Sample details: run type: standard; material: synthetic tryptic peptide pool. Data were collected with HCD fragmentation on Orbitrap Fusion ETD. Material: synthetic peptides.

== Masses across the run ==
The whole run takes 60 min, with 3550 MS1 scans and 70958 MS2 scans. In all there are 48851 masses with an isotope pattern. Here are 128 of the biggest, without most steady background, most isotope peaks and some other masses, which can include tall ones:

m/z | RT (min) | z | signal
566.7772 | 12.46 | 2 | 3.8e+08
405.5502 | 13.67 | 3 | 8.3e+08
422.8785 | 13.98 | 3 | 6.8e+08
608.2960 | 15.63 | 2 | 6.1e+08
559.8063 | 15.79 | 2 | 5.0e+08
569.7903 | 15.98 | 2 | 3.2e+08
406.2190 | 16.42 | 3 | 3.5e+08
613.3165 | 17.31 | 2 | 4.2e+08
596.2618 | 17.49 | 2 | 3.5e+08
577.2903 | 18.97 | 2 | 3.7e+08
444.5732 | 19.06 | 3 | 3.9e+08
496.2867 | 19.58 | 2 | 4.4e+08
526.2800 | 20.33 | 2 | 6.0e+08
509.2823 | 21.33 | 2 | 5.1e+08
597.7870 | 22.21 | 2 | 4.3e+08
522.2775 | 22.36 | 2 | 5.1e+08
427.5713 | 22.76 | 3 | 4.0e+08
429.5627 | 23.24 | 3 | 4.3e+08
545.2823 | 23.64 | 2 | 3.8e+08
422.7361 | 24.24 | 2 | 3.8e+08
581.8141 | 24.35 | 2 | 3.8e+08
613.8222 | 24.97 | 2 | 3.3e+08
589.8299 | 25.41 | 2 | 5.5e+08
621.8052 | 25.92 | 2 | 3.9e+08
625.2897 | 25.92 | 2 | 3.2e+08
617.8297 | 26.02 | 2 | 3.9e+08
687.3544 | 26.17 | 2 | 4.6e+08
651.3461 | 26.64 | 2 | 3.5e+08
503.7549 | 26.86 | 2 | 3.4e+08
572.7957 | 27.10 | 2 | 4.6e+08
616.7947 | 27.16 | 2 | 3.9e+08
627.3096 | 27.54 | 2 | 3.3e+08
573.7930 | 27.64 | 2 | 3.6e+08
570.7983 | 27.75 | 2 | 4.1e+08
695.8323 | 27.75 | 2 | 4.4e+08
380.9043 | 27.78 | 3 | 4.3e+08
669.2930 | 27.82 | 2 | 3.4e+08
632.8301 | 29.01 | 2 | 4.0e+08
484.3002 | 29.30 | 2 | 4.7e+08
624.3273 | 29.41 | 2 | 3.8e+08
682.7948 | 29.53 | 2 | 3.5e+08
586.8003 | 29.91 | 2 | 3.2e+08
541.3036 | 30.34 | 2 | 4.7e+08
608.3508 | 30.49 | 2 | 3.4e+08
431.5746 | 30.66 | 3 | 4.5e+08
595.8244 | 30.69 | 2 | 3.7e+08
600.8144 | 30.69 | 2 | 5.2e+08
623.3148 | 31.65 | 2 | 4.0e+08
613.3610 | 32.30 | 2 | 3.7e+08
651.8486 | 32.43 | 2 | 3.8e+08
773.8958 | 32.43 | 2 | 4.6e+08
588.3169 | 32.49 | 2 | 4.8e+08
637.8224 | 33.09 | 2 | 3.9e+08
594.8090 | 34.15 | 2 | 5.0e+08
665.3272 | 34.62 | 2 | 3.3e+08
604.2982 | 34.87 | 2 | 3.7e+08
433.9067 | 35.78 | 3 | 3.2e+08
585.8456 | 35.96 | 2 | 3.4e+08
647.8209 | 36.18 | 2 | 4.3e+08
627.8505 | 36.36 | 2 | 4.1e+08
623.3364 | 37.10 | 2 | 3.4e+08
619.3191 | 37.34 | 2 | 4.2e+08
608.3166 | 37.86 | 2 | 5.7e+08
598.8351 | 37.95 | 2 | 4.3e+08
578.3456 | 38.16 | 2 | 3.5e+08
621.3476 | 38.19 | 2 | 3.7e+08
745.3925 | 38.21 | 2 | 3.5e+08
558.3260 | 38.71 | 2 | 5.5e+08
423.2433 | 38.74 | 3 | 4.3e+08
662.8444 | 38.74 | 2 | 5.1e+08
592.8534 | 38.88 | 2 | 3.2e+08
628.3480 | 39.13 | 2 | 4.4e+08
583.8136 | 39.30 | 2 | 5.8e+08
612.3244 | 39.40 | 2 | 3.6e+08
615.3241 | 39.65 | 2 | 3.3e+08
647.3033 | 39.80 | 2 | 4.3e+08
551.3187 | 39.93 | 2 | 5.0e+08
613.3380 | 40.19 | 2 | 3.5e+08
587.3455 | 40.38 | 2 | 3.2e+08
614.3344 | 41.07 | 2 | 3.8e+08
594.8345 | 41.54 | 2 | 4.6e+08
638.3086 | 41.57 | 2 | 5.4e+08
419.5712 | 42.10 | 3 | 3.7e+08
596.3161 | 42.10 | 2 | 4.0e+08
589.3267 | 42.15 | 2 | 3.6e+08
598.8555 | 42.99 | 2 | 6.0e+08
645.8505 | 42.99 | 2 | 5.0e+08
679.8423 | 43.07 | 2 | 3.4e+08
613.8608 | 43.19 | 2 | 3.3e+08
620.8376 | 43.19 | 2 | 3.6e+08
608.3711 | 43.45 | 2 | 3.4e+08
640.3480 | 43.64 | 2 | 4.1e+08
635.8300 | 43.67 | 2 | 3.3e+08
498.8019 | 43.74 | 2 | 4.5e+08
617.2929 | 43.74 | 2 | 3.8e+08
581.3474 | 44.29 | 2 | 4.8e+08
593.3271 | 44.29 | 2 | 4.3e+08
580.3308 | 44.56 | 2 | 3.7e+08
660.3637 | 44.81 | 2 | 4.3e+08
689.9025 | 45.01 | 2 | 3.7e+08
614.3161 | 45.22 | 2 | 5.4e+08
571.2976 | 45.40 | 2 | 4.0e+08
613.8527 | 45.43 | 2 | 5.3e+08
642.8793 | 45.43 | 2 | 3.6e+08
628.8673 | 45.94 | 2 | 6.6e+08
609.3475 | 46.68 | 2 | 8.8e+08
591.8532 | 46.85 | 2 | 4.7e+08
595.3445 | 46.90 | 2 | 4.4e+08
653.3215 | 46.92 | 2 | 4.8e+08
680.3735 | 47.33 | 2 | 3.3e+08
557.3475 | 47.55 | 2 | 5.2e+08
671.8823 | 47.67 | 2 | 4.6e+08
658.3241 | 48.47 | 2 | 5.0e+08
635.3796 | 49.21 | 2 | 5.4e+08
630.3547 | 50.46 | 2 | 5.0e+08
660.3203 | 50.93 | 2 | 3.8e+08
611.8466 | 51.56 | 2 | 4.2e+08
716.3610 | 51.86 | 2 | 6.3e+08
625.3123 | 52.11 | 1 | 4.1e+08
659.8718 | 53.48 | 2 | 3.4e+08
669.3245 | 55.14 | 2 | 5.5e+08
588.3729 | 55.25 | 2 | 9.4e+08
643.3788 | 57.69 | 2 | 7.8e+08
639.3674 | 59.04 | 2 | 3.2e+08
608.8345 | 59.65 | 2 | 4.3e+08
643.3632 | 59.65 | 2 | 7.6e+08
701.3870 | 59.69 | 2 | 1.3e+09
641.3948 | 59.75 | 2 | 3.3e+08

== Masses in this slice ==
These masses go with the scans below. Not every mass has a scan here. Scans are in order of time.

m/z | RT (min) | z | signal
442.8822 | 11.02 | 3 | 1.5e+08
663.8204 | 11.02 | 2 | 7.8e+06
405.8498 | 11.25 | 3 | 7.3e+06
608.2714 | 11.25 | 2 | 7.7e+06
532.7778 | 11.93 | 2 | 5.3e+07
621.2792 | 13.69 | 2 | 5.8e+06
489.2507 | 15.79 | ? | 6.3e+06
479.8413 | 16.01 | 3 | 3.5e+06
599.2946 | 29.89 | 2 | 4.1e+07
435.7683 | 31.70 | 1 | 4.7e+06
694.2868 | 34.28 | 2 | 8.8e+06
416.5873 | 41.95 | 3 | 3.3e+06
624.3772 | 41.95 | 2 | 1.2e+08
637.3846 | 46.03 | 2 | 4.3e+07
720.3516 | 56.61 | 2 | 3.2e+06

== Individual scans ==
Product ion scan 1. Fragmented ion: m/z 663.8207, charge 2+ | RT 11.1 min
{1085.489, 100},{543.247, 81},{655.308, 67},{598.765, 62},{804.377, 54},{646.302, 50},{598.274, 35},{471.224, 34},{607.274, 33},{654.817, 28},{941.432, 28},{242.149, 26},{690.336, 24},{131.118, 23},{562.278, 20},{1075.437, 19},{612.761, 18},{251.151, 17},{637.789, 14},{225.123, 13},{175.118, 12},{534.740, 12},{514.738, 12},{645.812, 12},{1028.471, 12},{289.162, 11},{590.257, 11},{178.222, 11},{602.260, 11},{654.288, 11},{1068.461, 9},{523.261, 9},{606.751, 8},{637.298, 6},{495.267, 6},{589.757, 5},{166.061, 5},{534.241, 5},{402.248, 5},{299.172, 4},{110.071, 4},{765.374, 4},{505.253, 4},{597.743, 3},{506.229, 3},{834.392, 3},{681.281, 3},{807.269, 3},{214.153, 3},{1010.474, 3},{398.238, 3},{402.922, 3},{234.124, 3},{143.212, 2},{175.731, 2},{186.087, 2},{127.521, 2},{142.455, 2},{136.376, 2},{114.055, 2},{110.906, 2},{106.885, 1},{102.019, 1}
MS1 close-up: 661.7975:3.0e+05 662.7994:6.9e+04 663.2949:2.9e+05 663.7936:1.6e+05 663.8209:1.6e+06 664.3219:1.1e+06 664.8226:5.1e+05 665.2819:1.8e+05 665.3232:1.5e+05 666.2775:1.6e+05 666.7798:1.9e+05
Labelled peaks: y9 at 1085.489, y9++ at 543.247, precursor-NH3++ at 655.308, y10-NH3++ at 598.765, y6 at 804.377, y10-H2O++ at 598.274, y7++ at 471.224, y10++ at 607.274, precursor-H2O++ at 654.817, y7 at 941.432, b2 at 242.149, y5 at 690.336, y4 at 562.278, b2-NH3 at 225.123, y1 at 175.118, y9-NH3++ at 534.740, y8++ at 514.738, y8 at 1028.471, y2 at 289.162, y9-NH3 at 1068.461, b5 at 523.261, b6 at 637.298, a5 at 495.267, y9-H2O++ at 534.241, y3 at 402.248, b3 at 299.172, imm(H) at 110.071, b7 at 765.374, b5-H2O at 505.253, b5-NH3 at 506.229, a2 at 214.153, internal QG at 186.087
Sequences that fit:
1. LQGSHNQC[+57.0215]LNR, 99%

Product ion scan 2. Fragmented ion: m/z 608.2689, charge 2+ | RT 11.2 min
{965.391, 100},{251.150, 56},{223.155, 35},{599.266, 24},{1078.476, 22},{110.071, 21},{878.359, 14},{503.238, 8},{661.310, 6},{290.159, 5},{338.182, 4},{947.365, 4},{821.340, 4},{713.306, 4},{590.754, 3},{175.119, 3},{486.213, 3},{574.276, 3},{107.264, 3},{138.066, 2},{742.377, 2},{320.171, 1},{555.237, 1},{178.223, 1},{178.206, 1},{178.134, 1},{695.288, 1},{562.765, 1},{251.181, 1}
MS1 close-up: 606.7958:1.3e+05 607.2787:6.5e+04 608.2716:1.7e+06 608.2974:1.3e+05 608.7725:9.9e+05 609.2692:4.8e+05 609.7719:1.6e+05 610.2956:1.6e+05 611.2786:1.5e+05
Labelled peaks: y9 at 965.391, b2 at 251.150, a2 at 223.155, precursor-H2O++ at 599.266, y10 at 1078.476, imm(H) at 110.071, y8 at 878.359, y4 at 503.238, y6 at 661.310, b3 at 338.182, y7 at 821.340, b7 at 713.306, y1 at 175.119, y4-NH3 at 486.213, y5 at 574.276, b3-H2O at 320.171, b5 at 555.237, b7-H2O at 695.288
Sequences that fit:
1. HLSGC[+57.0215]SAPAC[+57.0215]R, 99%

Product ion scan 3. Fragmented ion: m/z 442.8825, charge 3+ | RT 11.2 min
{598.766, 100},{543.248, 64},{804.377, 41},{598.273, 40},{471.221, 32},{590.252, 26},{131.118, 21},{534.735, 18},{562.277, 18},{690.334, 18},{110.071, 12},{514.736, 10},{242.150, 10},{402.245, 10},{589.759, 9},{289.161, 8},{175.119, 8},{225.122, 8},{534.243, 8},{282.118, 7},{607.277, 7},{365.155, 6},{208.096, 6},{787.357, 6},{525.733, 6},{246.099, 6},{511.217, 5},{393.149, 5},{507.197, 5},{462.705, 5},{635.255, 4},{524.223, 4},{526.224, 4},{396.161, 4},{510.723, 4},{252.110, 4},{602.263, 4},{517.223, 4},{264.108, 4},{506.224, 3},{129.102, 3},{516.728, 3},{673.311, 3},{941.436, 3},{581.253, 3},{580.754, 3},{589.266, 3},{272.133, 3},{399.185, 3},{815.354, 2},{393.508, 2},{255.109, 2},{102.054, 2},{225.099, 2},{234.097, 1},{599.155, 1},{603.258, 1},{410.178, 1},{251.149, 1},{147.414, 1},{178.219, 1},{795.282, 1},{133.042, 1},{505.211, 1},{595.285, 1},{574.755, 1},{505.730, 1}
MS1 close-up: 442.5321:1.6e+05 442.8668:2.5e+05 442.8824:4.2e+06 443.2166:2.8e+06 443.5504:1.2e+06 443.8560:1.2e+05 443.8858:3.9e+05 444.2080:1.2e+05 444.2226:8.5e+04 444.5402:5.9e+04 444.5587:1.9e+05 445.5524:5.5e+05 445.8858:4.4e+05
The same neutral mass as scan 1, at another charge and at about the same time. Recurring here: that scan's y4, y5, y6, y7, y7++, y8++, y9++ and y10++.
Labelled peaks: y10-NH3++ at 598.766, y9++ at 543.248, y6 at 804.377, y10-H2O++ at 598.273, y7++ at 471.221, y9-NH3++ at 534.735, y4 at 562.277, y5 at 690.334, imm(H) at 110.071, y8++ at 514.736, b2 at 242.150, y3 at 402.245, y2 at 289.161, y1 at 175.119, b2-NH3 at 225.122, y9-H2O++ at 534.243, internal GSH at 282.118, y10++ at 607.277, y6-NH3 at 787.357, y7-NH3++ at 462.705, internal GSHN at 396.161, internal HN at 252.110, internal GSH-H2O at 264.108, y5-NH3 at 673.311, y7 at 941.436, y2-NH3 at 272.133, internal SH at 225.099, internal QGSH at 410.178, imm(C(cam)) at 133.042, y8-H2O++ at 505.730
Sequences that fit:
1. LQGSHNQC[+57.0215]LNR, 99%

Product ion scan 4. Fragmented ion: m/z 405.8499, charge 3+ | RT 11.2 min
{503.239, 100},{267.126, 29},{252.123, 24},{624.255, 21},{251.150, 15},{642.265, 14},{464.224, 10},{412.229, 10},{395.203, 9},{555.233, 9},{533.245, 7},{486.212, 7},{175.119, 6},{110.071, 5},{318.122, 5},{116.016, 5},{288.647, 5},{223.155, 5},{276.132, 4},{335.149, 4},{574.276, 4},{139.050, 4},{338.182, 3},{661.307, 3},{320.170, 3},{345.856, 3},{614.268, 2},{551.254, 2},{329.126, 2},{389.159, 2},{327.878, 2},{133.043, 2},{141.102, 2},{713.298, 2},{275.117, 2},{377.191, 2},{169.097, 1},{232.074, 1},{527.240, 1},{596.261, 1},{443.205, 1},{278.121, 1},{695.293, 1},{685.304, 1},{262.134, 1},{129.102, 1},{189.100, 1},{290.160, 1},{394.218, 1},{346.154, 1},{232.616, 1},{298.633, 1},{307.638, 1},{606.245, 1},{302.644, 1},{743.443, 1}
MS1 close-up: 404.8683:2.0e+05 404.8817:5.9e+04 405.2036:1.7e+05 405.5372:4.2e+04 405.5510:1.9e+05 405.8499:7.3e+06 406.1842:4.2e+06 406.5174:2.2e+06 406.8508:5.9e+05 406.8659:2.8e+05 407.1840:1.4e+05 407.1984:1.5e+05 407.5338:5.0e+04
Same neutral mass as scan 2, in a different charge state and at about the same time. Shared peaks include scan 2's b2, b3, b5, b7, y1, y4, y5 and y6.
Labelled peaks: y4 at 503.239, y4++ at 252.123, b6-H2O at 624.255, b2 at 251.150, b6 at 642.265, b4 at 395.203, b5 at 555.233, y4-NH3 at 486.212, y1 at 175.119, imm(H) at 110.071, y2-NH3 at 318.122, a2 at 223.155, y2 at 335.149, y5 at 574.276, b3 at 338.182, y6 at 661.307, b3-H2O at 320.170, a6 at 614.268, internal PAC[+57.0215] at 329.126, y3-NH3 at 389.159, imm(C(cam)) at 133.043, internal AP-CO at 141.102, b7 at 713.298, b4-H2O at 377.191, internal AP at 169.097, internal AC[+57.0215] at 232.074, a5 at 527.240, b5++ at 278.121, b7-H2O at 695.293, a7 at 685.304, b4-H2O++ at 189.100
Sequences that fit:
1. HLSGC[+57.0215]SAPAC[+57.0215]R, 99%

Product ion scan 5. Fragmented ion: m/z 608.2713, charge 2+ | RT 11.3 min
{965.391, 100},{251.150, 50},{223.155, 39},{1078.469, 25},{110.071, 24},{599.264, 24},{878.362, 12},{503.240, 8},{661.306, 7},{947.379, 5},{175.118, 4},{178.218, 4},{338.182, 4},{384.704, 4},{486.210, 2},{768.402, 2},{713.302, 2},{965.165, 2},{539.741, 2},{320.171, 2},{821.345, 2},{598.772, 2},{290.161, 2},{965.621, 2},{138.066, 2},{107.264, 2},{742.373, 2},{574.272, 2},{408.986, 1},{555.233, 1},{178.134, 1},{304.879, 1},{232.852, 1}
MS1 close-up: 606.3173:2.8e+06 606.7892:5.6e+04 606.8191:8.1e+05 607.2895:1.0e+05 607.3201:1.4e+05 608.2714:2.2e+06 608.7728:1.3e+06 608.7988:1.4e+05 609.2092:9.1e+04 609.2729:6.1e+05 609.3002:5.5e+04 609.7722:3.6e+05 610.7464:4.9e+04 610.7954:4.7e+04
Same neutral mass as scan 4, at another charge and at about the same time. Shared peaks include scan 4's b2, b3, b5, b7, y1, y4, y5 and y6.
Labelled peaks: y9 at 965.391, b2 at 251.150, a2 at 223.155, y10 at 1078.469, imm(H) at 110.071, precursor-H2O++ at 599.264, y8 at 878.362, y4 at 503.240, y6 at 661.306, y9-H2O at 947.379, y1 at 175.118, b3 at 338.182, y4-NH3 at 486.210, b7 at 713.302, y10++ at 539.741, b3-H2O at 320.171, y7 at 821.345, y5 at 574.272, b5 at 555.233
Sequences that fit:
1. HLSGC[+57.0215]SAPAC[+57.0215]R, 99%

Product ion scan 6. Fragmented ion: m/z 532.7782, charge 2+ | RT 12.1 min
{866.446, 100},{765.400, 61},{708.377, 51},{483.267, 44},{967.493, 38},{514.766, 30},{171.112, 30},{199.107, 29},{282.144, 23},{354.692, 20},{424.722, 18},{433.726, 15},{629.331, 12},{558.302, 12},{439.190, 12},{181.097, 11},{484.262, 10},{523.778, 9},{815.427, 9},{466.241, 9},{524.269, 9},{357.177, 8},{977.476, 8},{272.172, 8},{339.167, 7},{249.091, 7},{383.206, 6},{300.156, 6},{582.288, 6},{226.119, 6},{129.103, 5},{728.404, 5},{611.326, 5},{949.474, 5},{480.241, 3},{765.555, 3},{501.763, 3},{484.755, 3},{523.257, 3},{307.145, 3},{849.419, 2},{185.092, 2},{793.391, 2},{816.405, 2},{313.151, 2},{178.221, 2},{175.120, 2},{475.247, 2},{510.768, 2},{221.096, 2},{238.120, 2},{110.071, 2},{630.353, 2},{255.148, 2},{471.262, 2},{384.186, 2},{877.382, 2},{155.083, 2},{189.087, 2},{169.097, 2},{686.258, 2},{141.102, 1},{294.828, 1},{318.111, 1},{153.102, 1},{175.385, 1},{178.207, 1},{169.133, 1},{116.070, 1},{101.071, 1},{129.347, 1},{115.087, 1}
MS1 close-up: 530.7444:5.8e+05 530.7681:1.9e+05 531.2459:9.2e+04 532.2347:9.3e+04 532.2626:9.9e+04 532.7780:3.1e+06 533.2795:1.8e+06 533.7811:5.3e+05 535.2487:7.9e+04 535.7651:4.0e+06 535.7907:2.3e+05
Labelled peaks: y8 at 866.446, y7 at 765.400, y6 at 708.377, y4 at 483.267, y9 at 967.493, a2 at 171.112, b2 at 199.107, b3-H2O at 282.144, y6++ at 354.692, y8-H2O++ at 424.722, y8++ at 433.726, b2-H2O at 181.097, y4 isotope at 484.262, precursor-H2O++ at 523.778, y4-NH3 at 466.241, precursor-NH3++ at 524.269, b4 at 357.177, y2 at 272.172, b4-H2O at 339.167, y7++ at 383.206, b3 at 300.156, b6 at 582.288, internal PQ at 226.119, y5 at 611.326, y8-NH3 at 849.419, b8 at 793.391, y1 at 175.120, y9-H2O++ at 475.247, y2-NH3 at 255.148, internal TGPQ at 384.186, internal GP at 155.083, imm(Q) at 101.071
Sequences that fit:
1. PTTGPQPNPR, 99%

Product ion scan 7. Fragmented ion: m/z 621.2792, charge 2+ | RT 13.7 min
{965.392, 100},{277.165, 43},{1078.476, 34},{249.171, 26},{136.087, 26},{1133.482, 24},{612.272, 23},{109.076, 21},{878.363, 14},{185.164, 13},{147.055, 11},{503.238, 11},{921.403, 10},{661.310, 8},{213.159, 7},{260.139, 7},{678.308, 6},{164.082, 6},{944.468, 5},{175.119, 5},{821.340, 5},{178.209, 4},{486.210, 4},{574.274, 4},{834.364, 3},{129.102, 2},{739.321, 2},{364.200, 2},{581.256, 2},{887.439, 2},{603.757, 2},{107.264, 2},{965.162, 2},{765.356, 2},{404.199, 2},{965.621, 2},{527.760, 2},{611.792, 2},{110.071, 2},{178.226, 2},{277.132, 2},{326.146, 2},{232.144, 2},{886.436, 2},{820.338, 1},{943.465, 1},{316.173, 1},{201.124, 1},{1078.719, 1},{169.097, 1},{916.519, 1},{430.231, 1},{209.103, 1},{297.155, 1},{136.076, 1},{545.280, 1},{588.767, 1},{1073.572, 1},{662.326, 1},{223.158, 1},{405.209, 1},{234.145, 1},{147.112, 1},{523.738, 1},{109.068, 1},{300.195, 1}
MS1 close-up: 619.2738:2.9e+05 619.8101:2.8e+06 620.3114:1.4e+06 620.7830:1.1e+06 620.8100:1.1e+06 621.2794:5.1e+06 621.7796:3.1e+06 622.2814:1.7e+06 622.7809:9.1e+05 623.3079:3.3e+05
Compared with scan 5, the neutral mass is about 26.02 Da heavier. The peaks in common include scan 5's y1, y4, y5, y6, y7, y8, y9 and y10. Shifted by that mass: that scan's b2 to 277.165, b3 to 364.200, b5 to 581.256, b7 to 739.321.
Labelled peaks: y9 at 965.392, b2 at 277.165, y10 at 1078.476, a2 at 249.171, a1 at 136.087, precursor-H2O++ at 612.272, y8 at 878.363, y4 at 503.238, y6 at 661.310, b1 at 164.082, y1 at 175.119, y7 at 821.340, y4-NH3 at 486.210, y5 at 574.274, b7 at 739.321, b3 at 364.200, b5 at 581.256, imm(H) at 110.071, internal LS at 201.124, internal AP at 169.097
Sequences that fit:
1. [+26.0157]-HLSGC[+57.0215]SAPAC[+57.0215]R, 80%

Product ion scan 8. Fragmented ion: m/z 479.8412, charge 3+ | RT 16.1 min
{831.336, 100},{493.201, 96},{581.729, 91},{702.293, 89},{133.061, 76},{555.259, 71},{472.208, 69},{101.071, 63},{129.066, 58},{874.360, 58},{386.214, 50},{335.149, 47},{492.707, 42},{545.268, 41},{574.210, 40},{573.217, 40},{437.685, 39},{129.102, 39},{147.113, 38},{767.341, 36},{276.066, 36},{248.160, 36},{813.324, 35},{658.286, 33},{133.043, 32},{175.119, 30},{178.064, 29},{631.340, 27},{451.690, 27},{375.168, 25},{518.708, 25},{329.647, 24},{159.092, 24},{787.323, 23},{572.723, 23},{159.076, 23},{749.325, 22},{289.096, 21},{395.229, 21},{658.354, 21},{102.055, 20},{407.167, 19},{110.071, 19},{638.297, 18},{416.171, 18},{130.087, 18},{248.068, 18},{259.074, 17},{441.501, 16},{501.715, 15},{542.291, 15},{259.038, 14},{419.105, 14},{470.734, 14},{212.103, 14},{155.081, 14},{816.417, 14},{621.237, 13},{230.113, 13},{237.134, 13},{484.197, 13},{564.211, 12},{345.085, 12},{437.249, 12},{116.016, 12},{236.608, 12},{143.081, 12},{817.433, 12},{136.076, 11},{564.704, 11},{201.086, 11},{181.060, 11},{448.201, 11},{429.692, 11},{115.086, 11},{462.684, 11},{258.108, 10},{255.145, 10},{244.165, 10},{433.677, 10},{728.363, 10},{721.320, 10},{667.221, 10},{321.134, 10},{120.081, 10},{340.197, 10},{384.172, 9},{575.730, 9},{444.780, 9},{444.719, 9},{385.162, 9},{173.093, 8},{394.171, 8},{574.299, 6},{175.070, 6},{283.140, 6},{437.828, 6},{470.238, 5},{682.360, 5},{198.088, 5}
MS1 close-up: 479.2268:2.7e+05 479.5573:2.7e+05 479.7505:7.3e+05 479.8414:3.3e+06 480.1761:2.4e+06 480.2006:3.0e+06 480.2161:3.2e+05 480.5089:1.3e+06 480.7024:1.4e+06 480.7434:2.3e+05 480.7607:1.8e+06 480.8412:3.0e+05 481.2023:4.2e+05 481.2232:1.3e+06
Labelled peaks: y7-NH3++ at 493.201, y8++ at 581.729, y3 at 472.208, imm(Q) at 101.071, y6 at 874.360, y2 at 335.149, y7-H2O++ at 492.707, y8-NH3++ at 573.217, y6++ at 437.685, b2 at 276.066, y4 at 658.286, imm(C(cam)) at 133.043, y1 at 175.119, y4++ at 329.647, imm(W) at 159.092, y5 at 787.323, y8-H2O++ at 572.723, imm(E) at 102.055, imm(H) at 110.071, a2 at 248.068, y9+++ at 441.501, y7++ at 501.715, y3++ at 236.608, y4-NH3++ at 321.134, y5-H2O++ at 385.162, y5++ at 394.171
Sequences that fit:
1. DC[+57.0215]C[+57.0215]QSEWHC[+57.0215]R, 99%

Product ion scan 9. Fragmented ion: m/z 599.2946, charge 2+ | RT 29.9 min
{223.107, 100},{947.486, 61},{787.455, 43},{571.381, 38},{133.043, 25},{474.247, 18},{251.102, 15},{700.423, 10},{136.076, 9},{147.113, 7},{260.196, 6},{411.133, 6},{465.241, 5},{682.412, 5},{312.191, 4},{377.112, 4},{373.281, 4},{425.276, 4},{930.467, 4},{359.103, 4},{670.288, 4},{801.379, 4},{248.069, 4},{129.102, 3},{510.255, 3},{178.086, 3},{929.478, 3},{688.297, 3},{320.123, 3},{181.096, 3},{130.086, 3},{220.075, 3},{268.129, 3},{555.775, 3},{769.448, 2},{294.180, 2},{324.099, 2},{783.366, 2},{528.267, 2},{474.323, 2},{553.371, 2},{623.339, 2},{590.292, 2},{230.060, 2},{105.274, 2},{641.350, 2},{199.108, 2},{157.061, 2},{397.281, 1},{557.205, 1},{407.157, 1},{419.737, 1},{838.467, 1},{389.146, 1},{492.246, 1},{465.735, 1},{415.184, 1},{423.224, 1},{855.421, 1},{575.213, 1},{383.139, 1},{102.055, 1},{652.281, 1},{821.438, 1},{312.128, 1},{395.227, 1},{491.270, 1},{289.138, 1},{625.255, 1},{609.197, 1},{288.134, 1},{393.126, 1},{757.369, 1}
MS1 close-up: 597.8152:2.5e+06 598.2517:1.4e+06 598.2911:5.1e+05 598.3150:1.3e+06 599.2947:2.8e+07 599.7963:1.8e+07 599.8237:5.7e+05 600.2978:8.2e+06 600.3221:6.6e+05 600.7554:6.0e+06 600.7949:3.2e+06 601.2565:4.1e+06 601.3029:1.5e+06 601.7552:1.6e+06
Labelled peaks: a2 at 223.107, y8 at 947.486, y7 at 787.455, y5 at 571.381, imm(C(cam)) at 133.043, y8++ at 474.247, b2 at 251.102, y6 at 700.423, imm(Y) at 136.076, y1 at 147.113, y2 at 260.196, b3 at 411.133, y8-H2O++ at 465.241, y6-H2O at 682.412, internal PTL at 312.191, internal C[+57.0215]SE at 377.112, y3 at 373.281, internal PTLL at 425.276, y8-NH3 at 930.467, internal C[+57.0215]SE-H2O at 359.103, internal C[+57.0215]S at 248.069, y1-H2O at 129.102, y8-H2O at 929.478, internal PT-H2O at 181.096, y1-NH3 at 130.086, internal C[+57.0215]S-CO at 220.075, y9++ at 555.775, y7-H2O at 769.448, internal PTL-H2O at 294.180, internal YC[+57.0215] at 324.099, y5-H2O at 553.371, precursor-H2O++ at 590.292, internal C[+57.0215]S-H2O at 230.060, internal PT at 199.108, y8-NH3++ at 465.735, internal SEPT at 415.184, a3 at 383.139, imm(E) at 102.055, b5-H2O at 609.197, b3-H2O at 393.126
Sequences that fit:
1. SYC[+57.0215]SEPTLLK, 99%

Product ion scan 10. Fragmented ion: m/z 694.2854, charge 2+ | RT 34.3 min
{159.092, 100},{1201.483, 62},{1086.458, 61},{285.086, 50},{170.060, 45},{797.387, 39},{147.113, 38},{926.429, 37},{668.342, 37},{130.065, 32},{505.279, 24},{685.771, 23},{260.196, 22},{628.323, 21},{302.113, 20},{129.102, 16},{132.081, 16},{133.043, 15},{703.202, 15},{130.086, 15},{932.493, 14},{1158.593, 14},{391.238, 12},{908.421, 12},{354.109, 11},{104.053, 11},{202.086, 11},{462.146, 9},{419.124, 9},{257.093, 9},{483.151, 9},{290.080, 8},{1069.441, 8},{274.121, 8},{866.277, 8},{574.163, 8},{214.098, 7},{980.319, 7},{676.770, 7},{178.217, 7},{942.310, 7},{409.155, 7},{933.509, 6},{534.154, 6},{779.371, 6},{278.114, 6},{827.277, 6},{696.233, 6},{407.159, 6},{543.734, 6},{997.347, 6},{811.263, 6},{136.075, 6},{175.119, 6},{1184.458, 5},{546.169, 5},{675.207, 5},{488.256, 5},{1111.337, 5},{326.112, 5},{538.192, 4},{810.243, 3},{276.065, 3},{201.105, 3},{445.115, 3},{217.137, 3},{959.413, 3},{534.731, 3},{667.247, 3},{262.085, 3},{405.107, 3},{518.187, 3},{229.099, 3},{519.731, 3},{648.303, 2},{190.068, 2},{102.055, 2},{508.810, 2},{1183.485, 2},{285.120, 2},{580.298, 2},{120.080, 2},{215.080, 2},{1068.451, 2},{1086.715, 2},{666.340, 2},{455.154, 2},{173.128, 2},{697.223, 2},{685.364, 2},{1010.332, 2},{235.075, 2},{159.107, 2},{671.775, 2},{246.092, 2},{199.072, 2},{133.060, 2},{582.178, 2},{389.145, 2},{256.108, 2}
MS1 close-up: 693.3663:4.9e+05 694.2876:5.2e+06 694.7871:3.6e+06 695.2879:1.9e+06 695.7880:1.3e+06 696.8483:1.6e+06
Labelled peaks: imm(W) at 159.092, y9 at 1201.483, y8 at 1086.458, y6 at 797.387, y1 at 147.113, y7 at 926.429, y5 at 668.342, y4 at 505.279, precursor-NH3++ at 685.771, y2 at 260.196, b2 at 302.113, y1-H2O at 129.102, imm(C(cam)) at 133.043, y1-NH3 at 130.086, y3 at 391.238, y7-H2O at 908.421, imm(M) at 104.053, b3 at 462.146, internal C[+57.0215]EE at 419.124, internal C[+57.0215]E at 290.080, y8-NH3 at 1069.441, a2 at 274.121, b7-NH3 at 980.319, internal YNM at 409.155, internal DC[+57.0215]EE at 534.154, y6-H2O at 779.371, internal YN at 278.114, internal EYN at 407.159, y8++ at 543.734, b7 at 997.347, imm(Y) at 136.075, y9-NH3 at 1184.458, y4-NH3 at 488.256, b8-NH3 at 1111.337, internal EYNM at 538.192, internal DC[+57.0215] at 276.065, y8-H2O++ at 534.731, internal C[+57.0215]E-CO at 262.085, internal DC[+57.0215]E at 405.107, imm(E) at 102.055, y9-H2O at 1183.485, y8-H2O at 1068.451, internal NM at 246.092, internal C[+57.0215]EEY at 582.178, internal EYN-H2O at 389.145
Sequences that fit:
1. WDC[+57.0215]EEYNMIK, 99%

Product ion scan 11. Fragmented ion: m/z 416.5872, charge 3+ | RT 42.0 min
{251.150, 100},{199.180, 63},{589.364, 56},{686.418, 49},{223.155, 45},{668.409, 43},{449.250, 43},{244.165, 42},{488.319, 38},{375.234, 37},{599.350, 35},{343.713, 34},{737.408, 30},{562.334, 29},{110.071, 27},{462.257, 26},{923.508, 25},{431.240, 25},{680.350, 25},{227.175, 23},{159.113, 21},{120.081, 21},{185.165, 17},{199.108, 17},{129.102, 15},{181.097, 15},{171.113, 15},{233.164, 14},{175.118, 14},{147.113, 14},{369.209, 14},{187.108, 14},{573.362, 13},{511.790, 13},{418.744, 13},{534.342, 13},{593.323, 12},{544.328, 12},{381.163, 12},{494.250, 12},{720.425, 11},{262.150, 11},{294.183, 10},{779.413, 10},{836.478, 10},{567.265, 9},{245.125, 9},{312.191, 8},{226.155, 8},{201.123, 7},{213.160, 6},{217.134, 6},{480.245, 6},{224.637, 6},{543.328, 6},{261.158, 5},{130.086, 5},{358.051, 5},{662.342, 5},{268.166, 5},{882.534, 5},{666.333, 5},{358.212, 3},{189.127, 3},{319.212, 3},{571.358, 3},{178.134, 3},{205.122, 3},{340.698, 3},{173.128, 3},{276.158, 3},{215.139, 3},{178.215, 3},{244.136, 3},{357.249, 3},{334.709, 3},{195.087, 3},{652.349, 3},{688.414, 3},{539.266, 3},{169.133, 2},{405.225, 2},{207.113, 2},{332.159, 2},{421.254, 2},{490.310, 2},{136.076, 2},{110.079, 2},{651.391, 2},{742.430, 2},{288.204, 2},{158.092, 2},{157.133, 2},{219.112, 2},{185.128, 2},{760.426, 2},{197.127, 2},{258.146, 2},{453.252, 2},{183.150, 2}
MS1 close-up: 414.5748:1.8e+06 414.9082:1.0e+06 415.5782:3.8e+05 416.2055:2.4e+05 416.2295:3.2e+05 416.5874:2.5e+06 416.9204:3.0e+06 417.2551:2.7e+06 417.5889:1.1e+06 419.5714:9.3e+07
Labelled peaks: b2 at 251.150, internal LL-CO at 199.180, y5 at 589.364, y6 at 686.418, a2 at 223.155, y6-H2O at 668.409, b4 at 449.250, y4 at 488.319, y3 at 375.234, y6++ at 343.713, b5 at 562.334, imm(H) at 110.071, b4-H2O at 431.240, internal LL at 227.175, internal PT at 199.108, internal PT-H2O at 181.097, internal PT-CO at 171.113, y1 at 175.118, a5 at 534.342, b5-H2O at 544.328, y2 at 262.150, internal LPT-H2O at 294.183, y2-NH3 at 245.125, internal LPT at 312.191, internal LS at 201.123, y8-H2O at 882.534, y3-NH3 at 358.212, y5-H2O at 571.358, internal LS-CO at 173.128, internal TL at 215.139, y2-H2O at 244.136, y6-H2O++ at 334.709, a4 at 421.254, b7-H2O at 742.430, y1-NH3 at 158.092, internal TL-H2O at 197.127
Sequences that fit:
1. HLPTLPTLLSR, 99%

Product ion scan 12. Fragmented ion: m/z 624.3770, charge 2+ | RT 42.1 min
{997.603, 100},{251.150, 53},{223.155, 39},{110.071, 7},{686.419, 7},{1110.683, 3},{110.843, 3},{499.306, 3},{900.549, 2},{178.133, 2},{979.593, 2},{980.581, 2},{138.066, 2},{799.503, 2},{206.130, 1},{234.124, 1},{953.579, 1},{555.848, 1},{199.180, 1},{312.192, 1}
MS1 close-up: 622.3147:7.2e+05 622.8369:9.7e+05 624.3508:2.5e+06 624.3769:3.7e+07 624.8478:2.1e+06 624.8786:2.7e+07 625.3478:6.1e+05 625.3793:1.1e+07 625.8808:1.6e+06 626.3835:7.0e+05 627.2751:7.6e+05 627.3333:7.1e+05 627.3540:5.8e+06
Labelled peaks: y9 at 997.603, b2 at 251.150, a2 at 223.155, imm(H) at 110.071, y6 at 686.419, y10 at 1110.683, y9++ at 499.306, y8 at 900.549, y9-H2O at 979.593, y9-NH3 at 980.581, y7 at 799.503, y10++ at 555.848, internal LPT at 312.192
Sequences that fit:
1. HLPTLPTLLSR, 99%

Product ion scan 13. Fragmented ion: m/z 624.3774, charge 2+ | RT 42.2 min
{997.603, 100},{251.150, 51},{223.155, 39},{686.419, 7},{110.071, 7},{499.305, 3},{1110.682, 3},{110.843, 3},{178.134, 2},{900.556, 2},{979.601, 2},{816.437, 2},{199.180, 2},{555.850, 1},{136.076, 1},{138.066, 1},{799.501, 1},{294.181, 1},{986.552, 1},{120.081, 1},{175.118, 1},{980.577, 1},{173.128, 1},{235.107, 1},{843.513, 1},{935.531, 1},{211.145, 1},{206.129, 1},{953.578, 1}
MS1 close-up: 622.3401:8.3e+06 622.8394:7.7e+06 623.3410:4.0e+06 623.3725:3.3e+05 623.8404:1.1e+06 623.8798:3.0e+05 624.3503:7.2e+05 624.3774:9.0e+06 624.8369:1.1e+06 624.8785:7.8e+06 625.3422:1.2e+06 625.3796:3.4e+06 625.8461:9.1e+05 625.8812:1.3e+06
The same neutral mass as scan 11, in a different charge state and at about the same time. The peaks in common include that scan's b2, y1 and y6.
Labelled peaks: y9 at 997.603, b2 at 251.150, a2 at 223.155, y6 at 686.419, imm(H) at 110.071, y9++ at 499.305, y10 at 1110.682, y8 at 900.556, y10++ at 555.850, y7 at 799.501, y1 at 175.118, y9-NH3 at 980.577, internal LP at 211.145
Sequences that fit:
1. HLPTLPTLLSR, 99%

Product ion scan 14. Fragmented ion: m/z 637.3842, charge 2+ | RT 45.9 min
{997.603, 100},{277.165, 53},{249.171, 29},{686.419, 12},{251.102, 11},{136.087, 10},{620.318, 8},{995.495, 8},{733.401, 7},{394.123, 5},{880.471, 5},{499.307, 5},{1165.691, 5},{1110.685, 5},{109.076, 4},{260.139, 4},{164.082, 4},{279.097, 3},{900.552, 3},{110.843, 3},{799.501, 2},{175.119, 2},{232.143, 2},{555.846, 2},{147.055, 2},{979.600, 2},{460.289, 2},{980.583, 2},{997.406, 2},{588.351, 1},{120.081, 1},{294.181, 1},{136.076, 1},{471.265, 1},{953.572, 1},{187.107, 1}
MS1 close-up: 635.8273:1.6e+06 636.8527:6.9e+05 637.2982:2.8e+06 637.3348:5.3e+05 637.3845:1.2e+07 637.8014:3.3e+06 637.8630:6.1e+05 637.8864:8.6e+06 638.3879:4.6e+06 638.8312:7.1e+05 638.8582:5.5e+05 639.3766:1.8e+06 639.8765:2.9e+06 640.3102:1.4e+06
Compared with scan 13, this peptide measures about 26.01 Da heavier. Shared peaks include scan 13's y1, y6, y7, y8, y9, y9++, y10 and y10++. Moved by the same mass: that scan's b2 to 277.165.
Labelled peaks: y9 at 997.603, b2 at 277.165, a2 at 249.171, y6 at 686.419, a1 at 136.087, y9++ at 499.307, y10 at 1110.685, b1 at 164.082, y8 at 900.552, y7 at 799.501, y1 at 175.119, y10++ at 555.846, y9-H2O at 979.600, y9-NH3 at 980.583, b5 at 588.351
Sequences that fit:
1. [+26.0157]-HLPTLPTLLSR, 60%

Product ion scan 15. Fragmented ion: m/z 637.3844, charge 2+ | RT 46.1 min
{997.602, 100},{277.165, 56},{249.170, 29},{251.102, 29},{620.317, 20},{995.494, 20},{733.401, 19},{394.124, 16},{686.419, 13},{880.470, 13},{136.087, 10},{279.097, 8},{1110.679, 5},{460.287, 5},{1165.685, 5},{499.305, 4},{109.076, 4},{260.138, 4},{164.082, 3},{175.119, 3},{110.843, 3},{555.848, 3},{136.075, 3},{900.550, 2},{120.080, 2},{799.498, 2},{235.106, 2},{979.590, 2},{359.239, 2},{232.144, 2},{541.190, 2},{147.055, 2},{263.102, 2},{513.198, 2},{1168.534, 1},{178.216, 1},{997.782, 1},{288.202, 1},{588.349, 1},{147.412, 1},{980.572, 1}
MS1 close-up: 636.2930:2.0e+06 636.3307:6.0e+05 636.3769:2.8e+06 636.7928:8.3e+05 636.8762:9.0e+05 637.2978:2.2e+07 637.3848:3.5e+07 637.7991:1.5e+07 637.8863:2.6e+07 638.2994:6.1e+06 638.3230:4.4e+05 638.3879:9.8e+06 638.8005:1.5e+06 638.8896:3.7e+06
Against scan 13, this peptide measures about 26.01 Da heavier. Recurring here: scan 13's y1, y6, y7, y8, y9, y9++, y10 and y10++. Shifted by that mass: that scan's b2 to 277.165.
Labelled peaks: y9 at 997.602, b2 at 277.165, a2 at 249.170, y6 at 686.419, a1 at 136.087, y10 at 1110.679, y9++ at 499.305, b1 at 164.082, y1 at 175.119, y10++ at 555.848, y8 at 900.550, y7 at 799.498, y9-H2O at 979.590, b5 at 588.349, y9-NH3 at 980.572
Sequences that fit:
1. [+26.0157]-HLPTLPTLLSR, 60%

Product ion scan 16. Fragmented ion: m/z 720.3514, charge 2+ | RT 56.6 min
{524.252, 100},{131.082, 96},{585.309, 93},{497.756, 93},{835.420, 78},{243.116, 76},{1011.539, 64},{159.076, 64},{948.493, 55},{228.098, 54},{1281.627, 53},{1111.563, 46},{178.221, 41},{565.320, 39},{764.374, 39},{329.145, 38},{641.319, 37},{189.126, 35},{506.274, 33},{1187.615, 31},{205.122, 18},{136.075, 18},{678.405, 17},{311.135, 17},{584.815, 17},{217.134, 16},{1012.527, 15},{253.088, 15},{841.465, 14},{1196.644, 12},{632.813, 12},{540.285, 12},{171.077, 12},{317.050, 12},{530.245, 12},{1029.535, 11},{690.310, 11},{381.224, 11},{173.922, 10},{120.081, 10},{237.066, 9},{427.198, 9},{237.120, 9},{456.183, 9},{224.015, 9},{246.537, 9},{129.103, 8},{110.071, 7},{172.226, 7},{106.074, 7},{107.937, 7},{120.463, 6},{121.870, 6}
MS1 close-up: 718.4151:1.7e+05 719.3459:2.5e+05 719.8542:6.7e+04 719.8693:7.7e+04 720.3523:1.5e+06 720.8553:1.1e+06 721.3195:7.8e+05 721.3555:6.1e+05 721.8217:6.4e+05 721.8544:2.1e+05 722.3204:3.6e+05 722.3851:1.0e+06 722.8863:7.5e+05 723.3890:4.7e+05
Labelled peaks: -
Sequences that fit: unassigned

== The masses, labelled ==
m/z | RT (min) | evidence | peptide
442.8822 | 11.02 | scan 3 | LQGSHNQC[+57.0215]LNR
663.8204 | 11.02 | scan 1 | LQGSHNQC[+57.0215]LNR
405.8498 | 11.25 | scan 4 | HLSGC[+57.0215]SAPAC[+57.0215]R
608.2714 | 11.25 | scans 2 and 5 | HLSGC[+57.0215]SAPAC[+57.0215]R
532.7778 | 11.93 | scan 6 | PTTGPQPNPR
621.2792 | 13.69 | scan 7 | [+26.0157]-HLSGC[+57.0215]SAPAC[+57.0215]R (uncertain)
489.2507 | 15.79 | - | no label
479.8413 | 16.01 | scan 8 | DC[+57.0215]C[+57.0215]QSEWHC[+57.0215]R
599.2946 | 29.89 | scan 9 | SYC[+57.0215]SEPTLLK
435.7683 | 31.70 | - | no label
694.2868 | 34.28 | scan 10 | WDC[+57.0215]EEYNMIK
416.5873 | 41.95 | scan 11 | HLPTLPTLLSR
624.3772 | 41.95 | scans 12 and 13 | HLPTLPTLLSR
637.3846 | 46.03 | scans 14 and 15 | [+26.0157]-HLPTLPTLLSR (uncertain)
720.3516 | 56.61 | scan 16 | no label